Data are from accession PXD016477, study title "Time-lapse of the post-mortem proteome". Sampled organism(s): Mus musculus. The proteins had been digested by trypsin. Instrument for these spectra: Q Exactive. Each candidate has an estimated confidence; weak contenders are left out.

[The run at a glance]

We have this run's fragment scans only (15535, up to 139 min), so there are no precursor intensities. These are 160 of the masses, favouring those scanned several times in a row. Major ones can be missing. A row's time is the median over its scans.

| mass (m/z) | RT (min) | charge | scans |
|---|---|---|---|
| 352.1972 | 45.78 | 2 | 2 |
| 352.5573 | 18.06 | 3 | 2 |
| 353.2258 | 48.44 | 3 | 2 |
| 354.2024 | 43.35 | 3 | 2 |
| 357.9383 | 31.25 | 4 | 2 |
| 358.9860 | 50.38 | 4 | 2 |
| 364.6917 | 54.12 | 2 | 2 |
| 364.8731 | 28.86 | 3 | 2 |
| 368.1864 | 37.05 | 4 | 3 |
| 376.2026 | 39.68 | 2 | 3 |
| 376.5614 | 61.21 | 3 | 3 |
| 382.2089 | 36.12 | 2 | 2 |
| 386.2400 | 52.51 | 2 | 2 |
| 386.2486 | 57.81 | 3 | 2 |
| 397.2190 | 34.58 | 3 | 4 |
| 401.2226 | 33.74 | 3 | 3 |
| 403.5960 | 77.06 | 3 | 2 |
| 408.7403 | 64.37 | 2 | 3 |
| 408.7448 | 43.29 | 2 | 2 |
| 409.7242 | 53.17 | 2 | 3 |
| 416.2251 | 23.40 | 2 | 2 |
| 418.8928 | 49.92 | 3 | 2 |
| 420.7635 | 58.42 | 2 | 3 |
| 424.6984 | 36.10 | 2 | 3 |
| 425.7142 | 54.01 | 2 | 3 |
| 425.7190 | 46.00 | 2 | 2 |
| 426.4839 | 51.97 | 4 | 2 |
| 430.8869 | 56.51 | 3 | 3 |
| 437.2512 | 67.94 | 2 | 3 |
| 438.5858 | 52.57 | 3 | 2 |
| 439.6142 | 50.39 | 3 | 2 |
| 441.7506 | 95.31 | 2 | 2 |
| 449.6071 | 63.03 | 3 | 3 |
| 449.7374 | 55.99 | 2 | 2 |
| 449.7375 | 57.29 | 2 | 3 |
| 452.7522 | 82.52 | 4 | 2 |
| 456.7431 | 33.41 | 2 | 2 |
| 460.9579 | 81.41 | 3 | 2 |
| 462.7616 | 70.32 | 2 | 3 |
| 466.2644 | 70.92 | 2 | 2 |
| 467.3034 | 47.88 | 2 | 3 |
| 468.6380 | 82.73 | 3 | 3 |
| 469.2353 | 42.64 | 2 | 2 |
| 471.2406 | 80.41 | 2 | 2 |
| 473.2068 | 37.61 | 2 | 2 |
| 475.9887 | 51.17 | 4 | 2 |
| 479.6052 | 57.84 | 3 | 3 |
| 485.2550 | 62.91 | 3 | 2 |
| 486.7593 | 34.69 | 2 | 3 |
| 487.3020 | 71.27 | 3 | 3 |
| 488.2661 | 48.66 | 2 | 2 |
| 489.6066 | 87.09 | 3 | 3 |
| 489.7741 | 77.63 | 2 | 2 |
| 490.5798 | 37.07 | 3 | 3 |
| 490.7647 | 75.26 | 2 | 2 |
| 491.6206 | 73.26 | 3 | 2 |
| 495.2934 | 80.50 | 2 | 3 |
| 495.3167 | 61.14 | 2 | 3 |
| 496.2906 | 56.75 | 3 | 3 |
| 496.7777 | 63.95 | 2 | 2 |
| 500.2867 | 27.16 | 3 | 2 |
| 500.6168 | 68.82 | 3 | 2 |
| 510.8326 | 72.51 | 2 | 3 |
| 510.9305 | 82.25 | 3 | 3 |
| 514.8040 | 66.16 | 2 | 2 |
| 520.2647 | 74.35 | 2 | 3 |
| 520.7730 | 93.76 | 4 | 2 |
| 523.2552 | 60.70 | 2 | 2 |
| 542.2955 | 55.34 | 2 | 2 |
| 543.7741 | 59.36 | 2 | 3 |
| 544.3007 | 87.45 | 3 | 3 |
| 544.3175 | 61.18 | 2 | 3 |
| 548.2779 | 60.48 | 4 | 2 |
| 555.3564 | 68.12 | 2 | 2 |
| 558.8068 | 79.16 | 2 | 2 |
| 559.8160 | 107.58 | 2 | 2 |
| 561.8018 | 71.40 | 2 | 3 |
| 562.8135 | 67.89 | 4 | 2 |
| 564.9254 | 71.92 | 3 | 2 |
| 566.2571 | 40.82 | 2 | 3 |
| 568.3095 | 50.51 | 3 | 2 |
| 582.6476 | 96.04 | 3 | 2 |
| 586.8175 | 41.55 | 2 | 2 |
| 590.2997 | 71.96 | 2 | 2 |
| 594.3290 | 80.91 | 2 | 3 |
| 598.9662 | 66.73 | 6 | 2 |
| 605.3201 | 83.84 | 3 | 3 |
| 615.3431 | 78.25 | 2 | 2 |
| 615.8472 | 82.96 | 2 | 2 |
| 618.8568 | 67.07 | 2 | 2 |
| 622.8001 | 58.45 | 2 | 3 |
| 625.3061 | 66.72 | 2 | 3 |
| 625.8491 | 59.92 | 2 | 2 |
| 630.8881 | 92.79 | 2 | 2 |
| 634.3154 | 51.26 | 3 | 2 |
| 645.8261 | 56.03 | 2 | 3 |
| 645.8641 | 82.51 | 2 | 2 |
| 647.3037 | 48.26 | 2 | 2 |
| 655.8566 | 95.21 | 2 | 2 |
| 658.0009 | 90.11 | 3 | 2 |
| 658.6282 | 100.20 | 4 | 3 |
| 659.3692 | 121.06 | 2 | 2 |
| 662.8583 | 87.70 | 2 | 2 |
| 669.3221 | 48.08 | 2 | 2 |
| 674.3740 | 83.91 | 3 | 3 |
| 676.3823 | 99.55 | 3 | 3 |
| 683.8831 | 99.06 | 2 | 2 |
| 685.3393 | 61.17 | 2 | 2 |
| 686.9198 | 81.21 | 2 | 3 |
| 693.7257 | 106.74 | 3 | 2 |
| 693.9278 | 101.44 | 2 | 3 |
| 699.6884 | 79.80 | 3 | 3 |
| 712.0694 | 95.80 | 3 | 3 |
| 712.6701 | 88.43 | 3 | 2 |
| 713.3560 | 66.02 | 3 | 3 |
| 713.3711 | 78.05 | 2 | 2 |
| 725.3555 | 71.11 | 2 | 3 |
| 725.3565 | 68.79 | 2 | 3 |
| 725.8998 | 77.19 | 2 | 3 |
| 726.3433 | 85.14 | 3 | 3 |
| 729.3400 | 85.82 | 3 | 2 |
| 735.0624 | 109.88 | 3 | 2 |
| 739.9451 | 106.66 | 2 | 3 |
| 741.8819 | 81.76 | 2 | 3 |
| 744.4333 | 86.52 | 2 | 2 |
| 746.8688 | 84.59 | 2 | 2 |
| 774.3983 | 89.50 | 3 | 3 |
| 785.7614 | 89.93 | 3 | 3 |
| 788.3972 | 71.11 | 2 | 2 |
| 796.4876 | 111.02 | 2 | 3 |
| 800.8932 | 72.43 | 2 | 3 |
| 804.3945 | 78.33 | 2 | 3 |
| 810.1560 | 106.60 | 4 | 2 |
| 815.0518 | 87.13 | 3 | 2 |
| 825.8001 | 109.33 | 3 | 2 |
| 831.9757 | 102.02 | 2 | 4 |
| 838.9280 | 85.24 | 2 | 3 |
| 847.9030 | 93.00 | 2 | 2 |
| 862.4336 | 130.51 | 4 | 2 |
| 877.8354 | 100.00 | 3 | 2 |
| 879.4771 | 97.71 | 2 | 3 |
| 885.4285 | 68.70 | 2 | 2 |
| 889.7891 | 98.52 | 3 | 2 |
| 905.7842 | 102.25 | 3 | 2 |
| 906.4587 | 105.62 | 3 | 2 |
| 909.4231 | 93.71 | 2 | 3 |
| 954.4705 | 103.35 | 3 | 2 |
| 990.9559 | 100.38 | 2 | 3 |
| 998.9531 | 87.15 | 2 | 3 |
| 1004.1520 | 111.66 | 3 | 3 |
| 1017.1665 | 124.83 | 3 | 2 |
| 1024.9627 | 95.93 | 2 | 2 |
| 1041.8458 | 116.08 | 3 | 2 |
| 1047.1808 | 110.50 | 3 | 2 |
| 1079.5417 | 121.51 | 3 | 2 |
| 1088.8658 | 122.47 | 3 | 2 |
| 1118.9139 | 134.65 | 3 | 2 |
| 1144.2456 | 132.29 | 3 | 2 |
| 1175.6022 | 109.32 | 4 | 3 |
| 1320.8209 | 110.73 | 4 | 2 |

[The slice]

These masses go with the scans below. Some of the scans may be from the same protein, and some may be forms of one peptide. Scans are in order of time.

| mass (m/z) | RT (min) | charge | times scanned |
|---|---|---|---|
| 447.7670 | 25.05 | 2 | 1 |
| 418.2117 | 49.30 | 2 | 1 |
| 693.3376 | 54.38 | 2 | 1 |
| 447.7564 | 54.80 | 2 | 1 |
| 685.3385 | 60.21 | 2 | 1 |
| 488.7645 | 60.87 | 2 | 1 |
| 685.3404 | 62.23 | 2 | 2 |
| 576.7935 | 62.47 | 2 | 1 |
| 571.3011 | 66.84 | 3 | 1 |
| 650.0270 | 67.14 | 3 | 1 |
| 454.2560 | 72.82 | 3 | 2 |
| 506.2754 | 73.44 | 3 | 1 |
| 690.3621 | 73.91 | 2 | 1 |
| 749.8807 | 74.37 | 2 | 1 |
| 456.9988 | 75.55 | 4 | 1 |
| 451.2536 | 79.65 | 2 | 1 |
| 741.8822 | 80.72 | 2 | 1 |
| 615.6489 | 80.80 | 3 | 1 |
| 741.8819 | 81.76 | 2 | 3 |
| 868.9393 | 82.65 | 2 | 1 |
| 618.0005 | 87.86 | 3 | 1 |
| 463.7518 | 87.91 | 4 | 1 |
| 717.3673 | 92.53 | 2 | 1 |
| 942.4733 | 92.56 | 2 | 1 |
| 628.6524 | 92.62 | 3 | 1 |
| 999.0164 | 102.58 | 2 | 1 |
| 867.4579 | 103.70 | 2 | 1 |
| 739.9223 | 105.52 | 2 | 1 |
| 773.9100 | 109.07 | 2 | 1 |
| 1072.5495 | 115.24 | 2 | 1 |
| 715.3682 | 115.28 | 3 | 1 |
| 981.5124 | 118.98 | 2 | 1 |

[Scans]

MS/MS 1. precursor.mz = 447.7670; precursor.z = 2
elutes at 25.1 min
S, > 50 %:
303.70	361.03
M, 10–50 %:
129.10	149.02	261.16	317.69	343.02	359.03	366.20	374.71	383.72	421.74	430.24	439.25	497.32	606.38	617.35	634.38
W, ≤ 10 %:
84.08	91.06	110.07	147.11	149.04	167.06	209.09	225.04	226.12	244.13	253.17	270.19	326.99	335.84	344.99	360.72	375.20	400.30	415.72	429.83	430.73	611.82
Hits:
- LRLNHNK | probable
From: Keratocan (Kera, O35367)
Labelled peaks: immonium K-NH3 at 84.08, immonium H at 110.07, y_1-H2O at 129.10, y_1 at 147.11, y_2-NH3 at 244.13, b_2-NH3 at 253.17, y_2 at 261.16, b_2 at 270.19, b_5^2 at 317.69, b_6-NH3^2 at 366.20, b_6^2 at 374.71, p-NH3^2 at 439.25, b_4 at 497.32, a_5 at 606.38, b_5-NH3 at 617.35, b_5 at 634.38

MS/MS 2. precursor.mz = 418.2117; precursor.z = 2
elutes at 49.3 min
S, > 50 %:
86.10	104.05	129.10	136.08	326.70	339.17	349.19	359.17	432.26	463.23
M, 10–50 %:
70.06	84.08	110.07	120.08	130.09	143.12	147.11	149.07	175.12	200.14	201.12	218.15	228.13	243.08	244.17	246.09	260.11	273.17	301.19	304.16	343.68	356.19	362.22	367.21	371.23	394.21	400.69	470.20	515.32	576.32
Hits:
- MQLNMAK | confident
From: Keratocan (Kera, O35367)
Labelled peaks: immonium K-NH3 at 84.08, immonium L/I at 86.10, immonium M at 104.05, y_1-H2O at 129.10, y_1-NH3 at 130.09, y_1 at 147.11, y_2-H2O at 200.14, y_2-NH3 at 201.12, y_2 at 218.15, b_2-NH3 at 243.08, b_2 at 260.11, y_3 at 349.19, internal QLN at 356.19, internal LNM at 359.17, y_4 at 463.23, b_4-NH3 at 470.20, y_5 at 576.32

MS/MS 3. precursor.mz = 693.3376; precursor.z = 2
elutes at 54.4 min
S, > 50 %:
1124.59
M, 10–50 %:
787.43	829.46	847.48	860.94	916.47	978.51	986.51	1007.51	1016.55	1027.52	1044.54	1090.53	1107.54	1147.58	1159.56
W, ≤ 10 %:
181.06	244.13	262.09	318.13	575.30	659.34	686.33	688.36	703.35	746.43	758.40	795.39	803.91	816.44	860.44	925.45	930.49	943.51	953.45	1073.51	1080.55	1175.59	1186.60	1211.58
Hits:
- NM[Oxidation]PPRLPANTMQ | possible
From: Keratocan (Kera, O35367), if the peptide is right
Labelled peaks: b_2 at 262.09, b_8-CH4SO at 829.46, y_8 at 930.49, b_9-CH4SO at 943.51, b_9 at 1007.51, y_10 at 1124.59, b_11-CH4SO at 1175.59

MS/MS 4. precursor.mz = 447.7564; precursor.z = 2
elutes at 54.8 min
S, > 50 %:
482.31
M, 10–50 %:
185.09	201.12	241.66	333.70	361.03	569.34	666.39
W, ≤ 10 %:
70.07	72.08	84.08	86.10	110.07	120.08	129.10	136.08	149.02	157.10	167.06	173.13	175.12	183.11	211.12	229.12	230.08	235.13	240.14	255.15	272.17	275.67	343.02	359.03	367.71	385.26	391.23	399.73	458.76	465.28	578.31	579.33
Hits:
- EVPSPLPR | confident
From: Keratocan (Kera, O35367)
Labelled peaks: immonium P at 70.07, immonium V at 72.08, immonium L/I at 86.10, internal PS-CO at 157.10, y_1 at 175.12, internal PS at 185.09, a_2 at 201.12, b_2 at 229.12, y_4^2 at 241.66, y_2-NH3 at 255.15, y_2 at 272.17, y_6^2 at 333.70, y_3 at 385.26, y_4-NH3 at 465.28, y_4 at 482.31, y_5 at 569.34, y_6 at 666.39

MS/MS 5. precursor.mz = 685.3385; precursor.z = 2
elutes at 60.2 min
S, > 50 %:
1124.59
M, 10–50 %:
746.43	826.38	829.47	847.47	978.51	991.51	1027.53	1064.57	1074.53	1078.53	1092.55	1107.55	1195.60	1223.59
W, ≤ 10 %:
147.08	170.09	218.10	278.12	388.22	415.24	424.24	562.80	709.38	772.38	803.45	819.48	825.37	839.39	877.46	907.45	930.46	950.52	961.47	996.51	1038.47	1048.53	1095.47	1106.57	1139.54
Hits:
- NMPPRLPANTMQ | confident
From: Keratocan (Kera, O35367)
Labelled peaks: y_1 at 147.08, a_2 at 218.10, y_2 at 278.12, y_10^2 at 562.80, b_6 at 709.38, b_8 at 877.46, b_9 at 991.51, y_9 at 1027.53, a_10 at 1064.57, b_10-H2O at 1074.53, b_10 at 1092.55, y_10-H2O at 1106.57, y_10-NH3 at 1107.55, y_10 at 1124.59, a_11 at 1195.60, b_11 at 1223.59

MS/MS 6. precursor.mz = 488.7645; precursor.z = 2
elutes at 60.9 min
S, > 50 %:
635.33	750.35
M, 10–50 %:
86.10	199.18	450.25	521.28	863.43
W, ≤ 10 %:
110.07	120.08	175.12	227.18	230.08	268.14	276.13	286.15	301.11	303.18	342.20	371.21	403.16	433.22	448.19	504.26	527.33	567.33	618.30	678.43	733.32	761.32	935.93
Hits:
- LLDNAFQR | confident
From: Keratocan (Kera, O35367)
Labelled peaks: immonium L/I at 86.10, immonium F at 120.08, y_1 at 175.12, a_2 at 199.18, b_2 at 227.18, internal DN at 230.08, internal FQ at 276.13, y_2-NH3 at 286.15, internal DNA at 301.11, y_2 at 303.18, b_3 at 342.20, y_3-NH3 at 433.22, internal DNAF at 448.19, y_3 at 450.25, y_4-NH3 at 504.26, y_4 at 521.28, y_5-NH3 at 618.30, y_5 at 635.33, y_6-NH3 at 733.32, y_6 at 750.35, y_7 at 863.43

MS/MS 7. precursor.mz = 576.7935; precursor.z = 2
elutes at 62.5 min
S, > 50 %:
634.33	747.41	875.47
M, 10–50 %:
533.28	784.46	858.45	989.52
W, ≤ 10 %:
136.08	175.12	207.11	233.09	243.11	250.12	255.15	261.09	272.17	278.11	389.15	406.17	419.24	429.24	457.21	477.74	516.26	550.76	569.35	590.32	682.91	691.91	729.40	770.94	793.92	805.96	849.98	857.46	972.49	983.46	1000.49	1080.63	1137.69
Hits:
- YNQLTNFPR | confident
From: Keratocan (Kera, O35367)
Labelled peaks: immonium Y at 136.08, y_1 at 175.12, internal NQ at 243.11, a_2 at 250.12, y_2-NH3 at 255.15, b_2-NH3 at 261.09, y_2 at 272.17, b_2 at 278.11, b_3-NH3 at 389.15, b_3 at 406.17, y_3 at 419.24, y_7-H2O^2 at 429.24, y_4-NH3 at 516.26, y_4 at 533.28, y_5 at 634.33, y_6 at 747.41, y_7-H2O at 857.46, y_7-NH3 at 858.45, y_7 at 875.47, y_8-NH3 at 972.49, y_8 at 989.52

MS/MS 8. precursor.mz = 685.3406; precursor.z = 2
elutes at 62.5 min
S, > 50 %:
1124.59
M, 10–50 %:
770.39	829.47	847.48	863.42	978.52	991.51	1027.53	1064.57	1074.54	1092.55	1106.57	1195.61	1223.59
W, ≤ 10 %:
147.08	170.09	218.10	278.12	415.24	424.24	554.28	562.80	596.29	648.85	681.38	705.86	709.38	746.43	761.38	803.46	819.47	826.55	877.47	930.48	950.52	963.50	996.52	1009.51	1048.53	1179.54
Same precursor as scan 5, but 2 min later. Shared peaks include scan 5's b_8, b_9, b_10, y_1, y_2, y_9, y_10 and y_10^2.
Hits:
- NMPPRLPANTMQ | confident
From: Keratocan (Kera, O35367)
Labelled peaks: y_1 at 147.08, a_2 at 218.10, y_2 at 278.12, y_10-NH3^2 at 554.28, y_10^2 at 562.80, b_5 at 596.29, a_6 at 681.38, b_6 at 709.38, b_8 at 877.47, y_8 at 930.48, b_9 at 991.51, y_9 at 1027.53, a_10 at 1064.57, b_10-H2O at 1074.54, b_10 at 1092.55, y_10-H2O at 1106.57, y_10 at 1124.59

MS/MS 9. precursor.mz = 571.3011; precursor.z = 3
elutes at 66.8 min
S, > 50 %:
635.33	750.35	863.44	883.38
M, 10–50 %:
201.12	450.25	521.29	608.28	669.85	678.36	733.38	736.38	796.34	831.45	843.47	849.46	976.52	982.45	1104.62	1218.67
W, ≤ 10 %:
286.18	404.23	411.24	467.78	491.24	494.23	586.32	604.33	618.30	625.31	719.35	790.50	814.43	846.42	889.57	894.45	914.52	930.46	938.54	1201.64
Relative to scan 6, this peptide measures about 735.37 Da heavier. Shared peaks include that scan's y_3, y_4, y_5, y_6 and y_7.
Hits:
- DLQHNKLLDNAFQR | confident
From: Keratocan (Kera, O35367)
Labelled peaks: a_2 at 201.12, y_3 at 450.25, b_4 at 494.23, y_4 at 521.29, b_5 at 608.28, y_5-NH3 at 618.30, y_5 at 635.33, y_11-NH3^2 at 669.85, y_11^2 at 678.36, b_6-NH3 at 719.35, y_12-H2O^2 at 733.38, b_6 at 736.38, y_6 at 750.35, b_7-H2O at 831.45, b_7 at 849.46, y_7 at 863.44, y_8 at 976.52, y_9 at 1104.62, y_10-NH3 at 1201.64, y_10 at 1218.67

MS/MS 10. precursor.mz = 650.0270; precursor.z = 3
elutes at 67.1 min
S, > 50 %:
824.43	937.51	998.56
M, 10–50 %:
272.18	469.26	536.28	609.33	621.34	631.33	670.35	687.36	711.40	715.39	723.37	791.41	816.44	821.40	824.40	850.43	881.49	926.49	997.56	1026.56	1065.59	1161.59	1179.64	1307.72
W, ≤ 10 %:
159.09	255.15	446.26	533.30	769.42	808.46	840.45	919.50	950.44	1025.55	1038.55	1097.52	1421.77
Hits:
- WINLNKNKITNYGIEK | confident
From: Keratocan (Kera, O35367)
Labelled peaks: immonium W at 159.09, a_2 at 272.18, y_4 at 446.26, y_8^2 at 469.26, y_9^2 at 533.30, y_5 at 609.33, y_12^2 at 711.40, y_6 at 723.37, b_6 at 769.42, y_14-NH3^2 at 816.44, y_7 at 824.40, y_15^2 at 881.49, y_8-H2O at 919.50, y_8 at 937.51, y_9 at 1065.59, y_10 at 1179.64, y_11 at 1307.72, y_12 at 1421.77

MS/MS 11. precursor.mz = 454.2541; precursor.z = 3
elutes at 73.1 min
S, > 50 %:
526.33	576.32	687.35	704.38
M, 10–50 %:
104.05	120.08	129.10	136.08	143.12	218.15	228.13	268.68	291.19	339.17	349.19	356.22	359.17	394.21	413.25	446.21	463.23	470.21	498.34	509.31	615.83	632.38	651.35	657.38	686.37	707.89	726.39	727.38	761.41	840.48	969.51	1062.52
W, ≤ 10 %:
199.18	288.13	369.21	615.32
Against scan 2, this peptide measures about 525.33 Da heavier. Recurring here: scan 2's y_2, y_3, y_4 and y_5.
Hits:
- GLKNLMQLNMAK | confident
From: Keratocan (Kera, O35367)
Labelled peaks: immonium M at 104.05, y_1-H2O at 129.10, a_2 at 143.12, y_2 at 218.15, internal NL at 228.13, y_3 at 349.19, internal NLM at 359.17, b_4 at 413.25, y_4-NH3 at 446.21, y_4 at 463.23, a_5 at 498.34, b_5-NH3 at 509.31, b_5 at 526.33, y_5 at 576.32, b_6 at 657.38, y_6-NH3 at 687.35, y_6 at 704.38

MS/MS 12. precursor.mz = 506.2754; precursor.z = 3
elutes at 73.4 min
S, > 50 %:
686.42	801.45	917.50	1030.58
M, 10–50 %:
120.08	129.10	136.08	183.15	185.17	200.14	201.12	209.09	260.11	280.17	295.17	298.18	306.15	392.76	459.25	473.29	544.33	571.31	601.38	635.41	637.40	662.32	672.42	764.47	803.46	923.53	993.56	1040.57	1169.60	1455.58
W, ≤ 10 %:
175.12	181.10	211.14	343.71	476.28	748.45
Hits:
- NLMQLNMAKNALR | confident
From: Keratocan (Kera, O35367)
Labelled peaks: y_1 at 175.12, a_2 at 200.14, y_8^2 at 459.25, y_4 at 473.29, y_10-NH3^2 at 571.31, y_5 at 601.38, y_6 at 672.42, y_7 at 803.46, y_8 at 917.50, y_9 at 1030.58

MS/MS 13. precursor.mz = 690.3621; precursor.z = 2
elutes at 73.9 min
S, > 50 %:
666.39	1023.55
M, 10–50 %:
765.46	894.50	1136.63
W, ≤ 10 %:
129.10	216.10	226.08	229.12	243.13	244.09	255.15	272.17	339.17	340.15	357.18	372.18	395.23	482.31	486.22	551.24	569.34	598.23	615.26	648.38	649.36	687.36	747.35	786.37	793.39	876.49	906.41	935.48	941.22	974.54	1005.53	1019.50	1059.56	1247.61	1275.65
Compared with scan 4, this peptide measures about 485.21 Da heavier. Recurring here: that scan's y_2, y_4, y_5 and y_6.
Hits:
- NELEEVPSPLPR | confident
From: Keratocan (Kera, O35367)
Labelled peaks: a_2 at 216.10, b_2-H2O at 226.08, internal EV at 229.12, internal EL at 243.13, b_2 at 244.09, y_2-NH3 at 255.15, y_2 at 272.17, b_3-H2O at 339.17, b_3-NH3 at 340.15, b_3 at 357.18, internal ELE at 372.18, internal PSPL at 395.23, y_4 at 482.31, b_4 at 486.22, y_5 at 569.34, b_5-NH3 at 598.23, b_5 at 615.26, y_6-H2O at 648.38, y_6-NH3 at 649.36, y_6 at 666.39, y_7 at 765.46, y_8-H2O at 876.49, y_8 at 894.50, y_9-H2O at 1005.53, y_9 at 1023.55, y_10 at 1136.63

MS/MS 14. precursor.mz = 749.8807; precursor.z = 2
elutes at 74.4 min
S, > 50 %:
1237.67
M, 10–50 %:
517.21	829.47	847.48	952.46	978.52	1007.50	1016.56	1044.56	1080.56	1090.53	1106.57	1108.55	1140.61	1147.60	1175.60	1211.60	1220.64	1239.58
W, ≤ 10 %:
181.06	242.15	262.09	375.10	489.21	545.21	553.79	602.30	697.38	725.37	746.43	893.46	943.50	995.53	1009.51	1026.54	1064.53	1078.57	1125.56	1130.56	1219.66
Hits:
- NM[Oxidation]PPRLPANTMQL | confident
From: Keratocan (Kera, O35367)
Labelled peaks: y_2-H2O at 242.15, b_2 at 262.09, a_6 at 697.38, b_6 at 725.37, b_8-CH4SO at 829.47, b_8 at 893.46, b_9-CH4SO at 943.50, b_9 at 1007.50, y_9-NH3 at 1026.54, b_10-CH4SO at 1044.56, a_10 at 1080.56, b_10-H2O at 1090.53, b_10 at 1108.55, y_10 at 1140.61, y_11-H2O at 1219.66, y_11-NH3 at 1220.64, y_11 at 1237.67, b_11 at 1239.58

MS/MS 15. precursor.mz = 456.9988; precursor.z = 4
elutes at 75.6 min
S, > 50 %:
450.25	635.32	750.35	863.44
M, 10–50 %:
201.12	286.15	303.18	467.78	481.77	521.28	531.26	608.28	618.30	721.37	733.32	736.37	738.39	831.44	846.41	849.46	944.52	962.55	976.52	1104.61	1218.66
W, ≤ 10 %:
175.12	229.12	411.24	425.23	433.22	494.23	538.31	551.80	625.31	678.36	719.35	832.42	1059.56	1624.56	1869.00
Compared with scan 9, the neutral mass is about 113.08 Da heavier. Recurring here: scan 9's y_4, y_5, y_6, y_7, y_8, y_9, y_10 and y_11^2. Shifted by that mass: scan 9's b_6 to 849.46 (b_7 here), b_7 to 962.55 (b_8 here).
Hits:
- LDLQHNKLLDNAFQR | confident
From: Keratocan (Kera, O35367)
Labelled peaks: y_1 at 175.12, a_2 at 201.12, b_2 at 229.12, y_2-NH3 at 286.15, y_2 at 303.18, b_7^2 at 425.23, y_3-NH3 at 433.22, y_3 at 450.25, b_8^2 at 481.77, internal DLQH at 494.23, y_4 at 521.28, y_5-NH3 at 618.30, y_5 at 635.32, y_11^2 at 678.36, y_6 at 750.35, b_7-H2O at 831.44, y_7-NH3 at 846.41, b_7 at 849.46, y_7 at 863.44, b_8-H2O at 944.52, b_8 at 962.55, y_8 at 976.52, y_9 at 1104.61, y_10 at 1218.66

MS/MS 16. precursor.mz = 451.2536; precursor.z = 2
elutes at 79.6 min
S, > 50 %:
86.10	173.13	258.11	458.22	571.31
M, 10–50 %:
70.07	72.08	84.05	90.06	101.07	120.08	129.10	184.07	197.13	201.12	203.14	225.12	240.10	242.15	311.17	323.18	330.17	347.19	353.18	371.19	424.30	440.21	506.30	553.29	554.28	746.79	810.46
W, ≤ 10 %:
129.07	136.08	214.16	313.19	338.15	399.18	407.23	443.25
Hits:
- SLEQLQLA | confident
From: Keratocan (Kera, O35367)
Labelled peaks: immonium L/I at 86.10, y_1 at 90.06, immonium Q at 101.07, a_2 at 173.13, b_2 at 201.12, y_2 at 203.14, internal QL-CO at 214.16, internal EQ-H2O at 240.10, internal QL at 242.15, internal EQ at 258.11, y_3-H2O at 313.19, b_3 at 330.17, internal LEQ-H2O at 353.18, internal LEQ at 371.19, b_4-H2O at 440.21, b_4 at 458.22, b_5-NH3 at 554.28, b_5 at 571.31

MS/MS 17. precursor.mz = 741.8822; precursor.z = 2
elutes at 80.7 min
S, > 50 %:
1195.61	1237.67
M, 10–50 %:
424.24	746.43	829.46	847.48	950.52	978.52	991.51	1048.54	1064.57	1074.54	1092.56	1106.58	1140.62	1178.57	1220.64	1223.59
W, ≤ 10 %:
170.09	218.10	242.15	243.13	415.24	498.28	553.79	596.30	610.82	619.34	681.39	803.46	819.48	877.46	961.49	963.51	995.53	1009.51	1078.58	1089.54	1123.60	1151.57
Against scan 14, this peptide measures about 16.00 Da lighter. Recurring here: scan 14's y_10 and y_11. Moved by the same mass: scan 14's b_8 to 877.46, b_9 to 991.51, b_10 to 1092.56, b_11 to 1223.59.
Hits:
- NMPPRLPANTMQL | confident
From: Keratocan (Kera, O35367)
Labelled peaks: a_2 at 218.10, y_2-H2O at 242.15, y_2-NH3 at 243.13, b_5 at 596.30, y_11-NH3^2 at 610.82, y_11^2 at 619.34, b_8 at 877.46, b_9 at 991.51, a_10 at 1064.57, b_10-H2O at 1074.54, b_10 at 1092.56, y_10-NH3 at 1123.60, y_10 at 1140.62, a_11 at 1195.61, y_11-NH3 at 1220.64, b_11 at 1223.59, y_11 at 1237.67

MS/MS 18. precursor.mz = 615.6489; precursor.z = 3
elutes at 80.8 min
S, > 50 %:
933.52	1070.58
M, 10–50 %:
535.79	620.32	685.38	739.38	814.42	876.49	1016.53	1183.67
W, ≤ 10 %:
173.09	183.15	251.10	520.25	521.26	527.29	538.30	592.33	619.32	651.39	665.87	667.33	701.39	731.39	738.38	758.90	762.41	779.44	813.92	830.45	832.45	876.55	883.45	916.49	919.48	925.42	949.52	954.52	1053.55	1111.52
Hits:
- AEQDAFIHGPQLSYLR | confident
From: Keratocan (Kera, O35367)
Labelled peaks: a_2 at 173.09, internal SY at 251.10, y_9^2 at 535.79, y_4 at 538.30, y_10^2 at 592.33, y_5 at 651.39, y_11^2 at 665.87, y_12^2 at 701.39, y_13^2 at 758.90, y_6-NH3 at 762.41, y_6 at 779.44, y_14-H2O^2 at 813.92, y_14-NH3^2 at 814.42, y_7 at 876.49, y_8-NH3 at 916.49, y_8 at 933.52, y_9-NH3 at 1053.55, y_9 at 1070.58, y_10 at 1183.67

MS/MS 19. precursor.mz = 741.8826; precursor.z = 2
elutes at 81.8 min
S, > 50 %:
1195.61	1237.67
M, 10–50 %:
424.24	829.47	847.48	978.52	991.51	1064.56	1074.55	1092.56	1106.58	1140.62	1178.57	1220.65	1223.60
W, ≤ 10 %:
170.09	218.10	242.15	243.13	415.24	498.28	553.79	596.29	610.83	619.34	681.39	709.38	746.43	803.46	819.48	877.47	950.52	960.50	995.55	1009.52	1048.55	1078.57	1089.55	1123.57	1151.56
Same precursor as scan 17. Shared peaks include that scan's b_5, b_8, b_9, b_10, b_11, y_10, y_11 and y_11^2.
Hits:
- NMPPRLPANTMQL | confident
From: Keratocan (Kera, O35367)
Labelled peaks: a_2 at 218.10, y_2-H2O at 242.15, y_2-NH3 at 243.13, b_5 at 596.29, y_11-NH3^2 at 610.83, y_11^2 at 619.34, a_6 at 681.39, b_6 at 709.38, b_8 at 877.47, b_9 at 991.51, a_10 at 1064.56, b_10-H2O at 1074.55, b_10 at 1092.56, y_10 at 1140.62, a_11 at 1195.61, y_11-NH3 at 1220.65, b_11 at 1223.60, y_11 at 1237.67

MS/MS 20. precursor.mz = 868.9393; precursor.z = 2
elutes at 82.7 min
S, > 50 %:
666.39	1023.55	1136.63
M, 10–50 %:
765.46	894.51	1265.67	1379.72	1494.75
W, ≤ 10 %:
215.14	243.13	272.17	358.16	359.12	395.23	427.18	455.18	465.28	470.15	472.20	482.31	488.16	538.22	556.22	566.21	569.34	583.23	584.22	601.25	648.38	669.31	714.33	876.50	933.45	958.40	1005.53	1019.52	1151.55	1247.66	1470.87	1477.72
Relative to scan 13, this peptide measures about 357.15 Da heavier. Shared peaks include scan 13's y_2, y_4, y_5, y_6, y_7, y_8, y_9 and y_10. Shifted by that mass: scan 13's b_2 to 601.25 (b_5 here), b_3 to 714.33 (b_6 here).
Hits:
- LEDNELEEVPSPLPR | confident
From: Keratocan (Kera, O35367)
Labelled peaks: a_2 at 215.14, b_2 at 243.13, y_2 at 272.17, b_3 at 358.16, internal EDN at 359.12, internal PSPL at 395.23, b_4-NH3 at 455.18, y_4-NH3 at 465.28, b_4 at 472.20, y_4 at 482.31, internal EDNE at 488.16, y_5 at 569.34, b_5-H2O at 583.23, b_5-NH3 at 584.22, b_5 at 601.25, y_6-H2O at 648.38, y_6 at 666.39, b_6 at 714.33, y_7 at 765.46, y_8-H2O at 876.50, y_8 at 894.51, y_9-H2O at 1005.53, y_9 at 1023.55, y_10 at 1136.63, y_11-H2O at 1247.66, y_11 at 1265.67, y_12 at 1379.72, y_13-NH3 at 1477.72, y_13 at 1494.75

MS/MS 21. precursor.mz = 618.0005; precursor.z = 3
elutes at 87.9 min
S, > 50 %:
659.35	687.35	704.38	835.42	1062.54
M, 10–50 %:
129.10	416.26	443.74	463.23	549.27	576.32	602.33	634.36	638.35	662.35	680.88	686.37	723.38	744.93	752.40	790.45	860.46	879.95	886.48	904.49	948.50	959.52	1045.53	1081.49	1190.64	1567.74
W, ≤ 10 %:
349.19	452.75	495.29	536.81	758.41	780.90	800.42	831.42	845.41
Against scan 11, the neutral mass is about 491.24 Da heavier. Recurring here: scan 11's y_3, y_4, y_5 and y_6. Moved by the same mass: that scan's b_4 to 904.49 (b_8 here).
Hits:
- DTFKGLKNLMQLNMAK | confident
From: Keratocan (Kera, O35367)
Labelled peaks: y_1-H2O at 129.10, y_3 at 349.19, b_8-H2O^2 at 443.74, b_8^2 at 452.75, y_4 at 463.23, b_5 at 549.27, y_5 at 576.32, a_6 at 634.36, b_6 at 662.35, y_12^2 at 680.88, y_6-NH3 at 687.35, y_6 at 704.38, y_13^2 at 744.93, b_13^2 at 752.40, b_7 at 790.45, y_7 at 835.42, b_8-H2O at 886.48, b_8 at 904.49, y_8 at 948.50, y_9-NH3 at 1045.53, y_9 at 1062.54, y_10 at 1190.64

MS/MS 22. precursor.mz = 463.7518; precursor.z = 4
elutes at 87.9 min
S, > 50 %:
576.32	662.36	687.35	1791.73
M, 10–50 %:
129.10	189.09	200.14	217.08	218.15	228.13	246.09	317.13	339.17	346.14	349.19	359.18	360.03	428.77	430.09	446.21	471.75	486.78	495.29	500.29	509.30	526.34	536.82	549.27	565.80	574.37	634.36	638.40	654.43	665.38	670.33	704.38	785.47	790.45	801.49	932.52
The same neutral mass as scan 21, at another charge and at about the same time. Recurring here: scan 21's b_5, b_6, b_7, y_3, y_5 and y_6.
Hits:
- DTFKGLKNLMQLNMAK | confident
From: Keratocan (Kera, O35367)
Labelled peaks: y_1-H2O at 129.10, a_2 at 189.09, y_2-H2O at 200.14, b_2 at 217.08, y_2 at 218.15, internal NL at 228.13, internal NM at 246.09, internal NMA at 317.13, b_3-H2O at 346.14, y_3 at 349.19, internal NLM at 359.18, y_4-NH3 at 446.21, b_9-H2O^2 at 500.29, b_9^2 at 509.30, b_5 at 549.27, b_10-H2O^2 at 565.80, y_5 at 576.32, a_6 at 634.36, b_6 at 662.36, y_6-NH3 at 687.35, y_6 at 704.38, b_7 at 790.45

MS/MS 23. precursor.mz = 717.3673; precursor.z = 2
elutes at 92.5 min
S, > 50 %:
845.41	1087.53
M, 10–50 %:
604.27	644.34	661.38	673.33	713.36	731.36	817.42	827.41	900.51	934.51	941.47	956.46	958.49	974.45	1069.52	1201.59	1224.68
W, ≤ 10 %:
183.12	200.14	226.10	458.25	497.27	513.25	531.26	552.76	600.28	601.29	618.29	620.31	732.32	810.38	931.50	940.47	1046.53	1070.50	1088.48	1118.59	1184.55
Hits:
- IPQGTFSNLENLT | probable
From: Keratocan (Kera, O35367)
Labelled peaks: b_5 at 497.27, internal PQGTF at 531.26, internal PQGTFS at 618.29, b_6 at 644.34, b_7-H2O at 713.36, a_8 at 817.42, b_8-H2O at 827.41, b_8 at 845.41, b_9-NH3 at 941.47, b_9 at 958.49, b_10-H2O at 1069.52, b_11-NH3 at 1184.55, b_11 at 1201.59

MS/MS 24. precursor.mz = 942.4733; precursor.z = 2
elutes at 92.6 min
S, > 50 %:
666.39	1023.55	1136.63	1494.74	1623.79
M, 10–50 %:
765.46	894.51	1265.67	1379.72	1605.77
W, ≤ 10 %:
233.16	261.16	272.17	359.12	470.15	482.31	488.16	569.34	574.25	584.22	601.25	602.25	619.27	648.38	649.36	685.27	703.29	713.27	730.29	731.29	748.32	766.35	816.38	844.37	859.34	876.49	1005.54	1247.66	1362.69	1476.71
Relative to scan 20, the neutral mass is about 147.07 Da heavier. Shared peaks include that scan's y_6, y_7, y_8, y_9, y_10, y_11, y_12 and y_13. Moved by the same mass: that scan's b_4 to 619.27 (b_5 here), b_5 to 748.32 (b_6 here).
Hits:
- FLEDNELEEVPSPLPR | confident
From: Keratocan (Kera, O35367)
Labelled peaks: a_2 at 233.16, b_2 at 261.16, y_2 at 272.17, internal EDN at 359.12, y_4 at 482.31, internal EDNE at 488.16, y_5 at 569.34, b_5-NH3 at 602.25, b_5 at 619.27, y_6-H2O at 648.38, y_6-NH3 at 649.36, y_6 at 666.39, b_6-NH3 at 731.29, b_6 at 748.32, y_7 at 765.46, b_7-NH3 at 844.37, y_8-H2O at 876.49, y_8 at 894.51, y_9-H2O at 1005.54, y_9 at 1023.55, y_10 at 1136.63, y_11-H2O at 1247.66, y_11 at 1265.67, y_12-NH3 at 1362.69, y_12 at 1379.72, y_13 at 1494.74, y_14-H2O at 1605.77, y_14 at 1623.79

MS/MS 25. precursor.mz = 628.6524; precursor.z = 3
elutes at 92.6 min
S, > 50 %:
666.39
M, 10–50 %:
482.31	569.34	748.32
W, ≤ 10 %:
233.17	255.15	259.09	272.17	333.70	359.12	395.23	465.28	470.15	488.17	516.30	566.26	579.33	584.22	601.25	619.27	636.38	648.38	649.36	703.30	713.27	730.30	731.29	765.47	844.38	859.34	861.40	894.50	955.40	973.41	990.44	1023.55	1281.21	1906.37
The same neutral mass as scan 24, at another charge and at about the same time. The peaks in common include that scan's b_6, y_2, y_4, y_5, y_6, y_7, y_8 and y_9.
Hits:
- FLEDNELEEVPSPLPR | confident
From: Keratocan (Kera, O35367)
Labelled peaks: a_2 at 233.17, y_2-NH3 at 255.15, internal EE at 259.09, y_2 at 272.17, y_6^2 at 333.70, internal EDN at 359.12, internal PSPL at 395.23, y_4-NH3 at 465.28, y_4 at 482.31, internal EDNE at 488.17, y_5 at 569.34, b_5 at 619.27, y_6-H2O at 648.38, y_6-NH3 at 649.36, y_6 at 666.39, b_6-NH3 at 731.29, b_6 at 748.32, y_7 at 765.47, b_7-NH3 at 844.38, b_7 at 861.40, y_8 at 894.50, b_8-NH3 at 973.41, b_8 at 990.44, y_9 at 1023.55

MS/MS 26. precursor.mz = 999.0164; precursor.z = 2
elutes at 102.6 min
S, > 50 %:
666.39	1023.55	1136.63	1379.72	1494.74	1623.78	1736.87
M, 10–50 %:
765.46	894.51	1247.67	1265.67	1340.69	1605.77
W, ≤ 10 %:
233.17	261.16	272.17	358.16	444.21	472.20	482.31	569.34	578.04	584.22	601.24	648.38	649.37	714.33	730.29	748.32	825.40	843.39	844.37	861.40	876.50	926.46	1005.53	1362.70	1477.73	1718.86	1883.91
Compared with scan 25, the neutral mass is about 113.08 Da heavier. Shared peaks include scan 25's y_2, y_4, y_5, y_6, y_7, y_8 and y_9. Shifted by that mass: that scan's b_6 to 861.40 (b_7 here).
Hits:
- LFLEDNELEEVPSPLPR | confident
From: Keratocan (Kera, O35367)
Labelled peaks: a_2 at 233.17, b_2 at 261.16, y_2 at 272.17, internal LED at 358.16, internal LEDN at 472.20, y_4 at 482.31, y_5 at 569.34, y_6-H2O at 648.38, y_6-NH3 at 649.37, y_6 at 666.39, y_7 at 765.46, b_7-H2O at 843.39, b_7-NH3 at 844.37, b_7 at 861.40, y_8-H2O at 876.50, y_8 at 894.51, y_9-H2O at 1005.53, y_9 at 1023.55, y_10 at 1136.63, y_11-H2O at 1247.67, y_11 at 1265.67, y_12-NH3 at 1362.70, y_12 at 1379.72, y_13-NH3 at 1477.73, y_13 at 1494.74, y_14-H2O at 1605.77, y_14 at 1623.78, y_15-H2O at 1718.86, y_15 at 1736.87

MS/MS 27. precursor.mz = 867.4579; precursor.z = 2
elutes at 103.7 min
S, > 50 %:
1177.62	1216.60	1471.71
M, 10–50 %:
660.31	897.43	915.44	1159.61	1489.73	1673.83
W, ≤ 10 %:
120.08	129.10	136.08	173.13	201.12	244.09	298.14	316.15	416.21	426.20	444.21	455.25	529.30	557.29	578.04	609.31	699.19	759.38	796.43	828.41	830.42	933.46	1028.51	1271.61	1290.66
Hits:
- LSDAGLPSRGFDVSSIL | probable
From: Keratocan (Kera, O35367)
Labelled peaks: immonium F at 120.08, a_2 at 173.13, b_2 at 201.12, internal DAG at 244.09, b_3-H2O at 298.14, b_3 at 316.15, a_5 at 416.21, b_5-H2O at 426.20, b_5 at 444.21, a_6 at 529.30, b_6 at 557.29, internal PSRGFD at 660.31, y_11-H2O at 1159.61, y_11 at 1177.62, b_12 at 1216.60, b_15-H2O at 1471.71, b_15 at 1489.73

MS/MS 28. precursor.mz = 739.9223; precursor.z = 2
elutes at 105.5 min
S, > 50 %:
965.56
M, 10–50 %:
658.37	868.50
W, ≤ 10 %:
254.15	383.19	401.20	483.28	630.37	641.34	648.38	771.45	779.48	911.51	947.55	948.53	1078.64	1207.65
Hits:
- GLTEIPPIPSRIW | probable
From: Keratocan (Kera, O35367)
Labelled peaks: b_3-H2O at 254.15, b_4-H2O at 383.19, b_4 at 401.20, y_8^2 at 483.28, y_5-NH3 at 641.34, internal PPIPSR at 648.38, y_5 at 658.37, y_6 at 771.45, y_7 at 868.50, y_8-H2O at 947.55, y_8-NH3 at 948.53, y_8 at 965.56, y_9 at 1078.64

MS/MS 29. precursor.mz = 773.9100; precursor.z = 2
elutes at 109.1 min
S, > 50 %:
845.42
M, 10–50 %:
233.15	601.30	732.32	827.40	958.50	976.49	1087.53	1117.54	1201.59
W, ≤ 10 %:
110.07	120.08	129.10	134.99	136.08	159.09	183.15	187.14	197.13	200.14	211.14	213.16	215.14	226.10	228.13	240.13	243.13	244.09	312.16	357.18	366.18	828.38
Relative to scan 23, this peptide measures about 113.09 Da heavier. Recurring here: scan 23's b_8, b_9 and b_11.
Hits:
- IPQGTFSNLENLTL | probable
From: Keratocan (Kera, O35367)
Labelled peaks: immonium F at 120.08, a_2 at 183.15, internal NL-CO at 200.14, b_2 at 211.14, y_2-H2O at 215.14, internal NL at 228.13, y_2 at 233.15, internal LE at 243.13, internal EN at 244.09, internal NLE at 357.18, b_8-H2O at 827.40, b_8-NH3 at 828.38, b_8 at 845.42, b_9 at 958.50, b_10 at 1087.53, b_11 at 1201.59

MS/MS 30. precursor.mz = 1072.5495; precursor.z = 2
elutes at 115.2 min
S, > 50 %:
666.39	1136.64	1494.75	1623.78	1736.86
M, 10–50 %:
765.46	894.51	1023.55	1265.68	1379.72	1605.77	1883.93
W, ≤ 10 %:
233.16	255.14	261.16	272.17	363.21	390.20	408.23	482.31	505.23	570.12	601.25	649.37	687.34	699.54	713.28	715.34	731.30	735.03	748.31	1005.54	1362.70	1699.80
Against scan 26, this peptide measures about 147.07 Da heavier. Shared peaks include that scan's y_8, y_9, y_10, y_11, y_12, y_13, y_14 and y_15. Moved by the same mass: that scan's b_2 to 408.23 (b_3 here).
Hits:
- FLFLEDNELEEVPSPLPR | confident
From: Keratocan (Kera, O35367)
Labelled peaks: a_2 at 233.16, y_2-NH3 at 255.14, b_2 at 261.16, y_2 at 272.17, internal FLE at 390.20, b_3 at 408.23, y_4 at 482.31, internal FLED at 505.23, y_6-NH3 at 649.37, y_6 at 666.39, y_7 at 765.46, y_8 at 894.51, y_9-H2O at 1005.54, y_9 at 1023.55, y_10 at 1136.64, y_11 at 1265.68, y_12-NH3 at 1362.70, y_12 at 1379.72, y_13 at 1494.75, y_14-H2O at 1605.77, y_14 at 1623.78, y_15 at 1736.86, y_16 at 1883.93

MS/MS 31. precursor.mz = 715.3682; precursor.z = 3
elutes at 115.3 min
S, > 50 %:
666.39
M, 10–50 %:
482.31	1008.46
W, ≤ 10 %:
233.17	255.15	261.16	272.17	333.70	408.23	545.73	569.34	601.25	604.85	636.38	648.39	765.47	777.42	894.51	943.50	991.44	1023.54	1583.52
The same neutral mass as scan 30, at another charge and at about the same time. Recurring here: that scan's b_2, b_3, y_2, y_4, y_6, y_7, y_8 and y_9.
Hits:
- FLFLEDNELEEVPSPLPR | confident
From: Keratocan (Kera, O35367)
Labelled peaks: a_2 at 233.17, y_2-NH3 at 255.15, b_2 at 261.16, y_2 at 272.17, y_6^2 at 333.70, b_3 at 408.23, y_4 at 482.31, y_5 at 569.34, y_6-H2O at 648.39, y_6 at 666.39, y_7 at 765.47, y_8 at 894.51, b_8-NH3 at 991.44, b_8 at 1008.46, y_9 at 1023.54

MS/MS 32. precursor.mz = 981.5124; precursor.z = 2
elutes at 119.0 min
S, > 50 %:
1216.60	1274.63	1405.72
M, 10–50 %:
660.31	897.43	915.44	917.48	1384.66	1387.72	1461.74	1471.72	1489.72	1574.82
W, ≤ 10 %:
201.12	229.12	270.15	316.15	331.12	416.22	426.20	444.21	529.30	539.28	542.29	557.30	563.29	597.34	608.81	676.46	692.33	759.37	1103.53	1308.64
Compared with scan 27, this peptide measures about 228.11 Da heavier. Recurring here: scan 27's b_2, b_3, b_5, b_6, b_12 and b_15. Shifted by that mass: that scan's y_11 to 1405.72 (y_13 here).
Hits:
- LSDAGLPSRGFDVSSILDL | probable
From: Keratocan (Kera, O35367)
Labelled peaks: b_2 at 201.12, y_2-H2O at 229.12, b_3 at 316.15, internal SDAG at 331.12, a_5 at 416.22, b_5-H2O at 426.20, b_5 at 444.21, b_6-H2O at 539.28, b_11-H2O^2 at 542.29, b_6 at 557.30, b_12^2 at 608.81, internal PSRGFD at 660.31, b_12 at 1216.60, y_13-H2O at 1387.72, y_13 at 1405.72, a_15 at 1461.74, b_15-H2O at 1471.72, b_15 at 1489.72

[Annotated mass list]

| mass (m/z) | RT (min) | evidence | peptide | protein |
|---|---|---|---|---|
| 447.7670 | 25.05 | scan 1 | LRLNHNK | Kera |
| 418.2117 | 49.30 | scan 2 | MQLNMAK | Kera |
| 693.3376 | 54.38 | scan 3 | NM[Oxidation]PPRLPANTMQ (only a guess) | Kera, if the peptide is right |
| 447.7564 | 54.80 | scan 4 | EVPSPLPR | Kera |
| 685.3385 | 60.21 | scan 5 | NMPPRLPANTMQ | Kera |
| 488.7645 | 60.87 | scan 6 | LLDNAFQR | Kera |
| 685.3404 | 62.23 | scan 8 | NMPPRLPANTMQ | Kera |
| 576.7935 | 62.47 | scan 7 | YNQLTNFPR | Kera |
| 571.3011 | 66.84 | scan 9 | DLQHNKLLDNAFQR | Kera |
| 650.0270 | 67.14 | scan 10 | WINLNKNKITNYGIEK | Kera |
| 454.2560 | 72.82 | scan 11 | GLKNLMQLNMAK | Kera |
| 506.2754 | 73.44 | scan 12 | NLMQLNMAKNALR | Kera |
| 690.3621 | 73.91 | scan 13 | NELEEVPSPLPR | Kera |
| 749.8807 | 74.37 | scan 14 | NM[Oxidation]PPRLPANTMQL | Kera |
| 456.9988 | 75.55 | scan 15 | LDLQHNKLLDNAFQR | Kera |
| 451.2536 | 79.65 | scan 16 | SLEQLQLA | Kera |
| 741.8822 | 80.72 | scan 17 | NMPPRLPANTMQL | Kera |
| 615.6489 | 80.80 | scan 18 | AEQDAFIHGPQLSYLR | Kera |
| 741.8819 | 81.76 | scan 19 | NMPPRLPANTMQL | Kera |
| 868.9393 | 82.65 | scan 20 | LEDNELEEVPSPLPR | Kera |
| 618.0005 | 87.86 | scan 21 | DTFKGLKNLMQLNMAK | Kera |
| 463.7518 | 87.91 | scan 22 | DTFKGLKNLMQLNMAK | Kera |
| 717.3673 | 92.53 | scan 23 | IPQGTFSNLENLT | Kera |
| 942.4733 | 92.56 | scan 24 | FLEDNELEEVPSPLPR | Kera |
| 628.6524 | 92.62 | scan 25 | FLEDNELEEVPSPLPR | Kera |
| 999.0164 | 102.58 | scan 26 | LFLEDNELEEVPSPLPR | Kera |
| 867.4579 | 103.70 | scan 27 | LSDAGLPSRGFDVSSIL | Kera |
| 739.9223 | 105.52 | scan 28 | GLTEIPPIPSRIW | Kera |
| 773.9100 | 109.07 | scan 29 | IPQGTFSNLENLTL | Kera |
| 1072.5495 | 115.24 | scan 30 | FLFLEDNELEEVPSPLPR | Kera |
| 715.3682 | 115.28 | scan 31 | FLFLEDNELEEVPSPLPR | Kera |
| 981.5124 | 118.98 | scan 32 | LSDAGLPSRGFDVSSILDL | Kera |

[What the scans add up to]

- Scans 1, 2, 4, 5, 6, 7, 8, 9, 10, 11, 12, 13, 14, 15, 16, 17, 18, 19, 20, 21, 22, 23, 24, 25, 26, 27, 28, 29, 30, 31 and 32: 25 peptides of Keratocan (Kera, O35367). These scans cover residues 63-75, 100-115, 126-151, 158-219, 243-268, 272-280 and 310-325 of its 351 residues. Scan 3 may belong here too.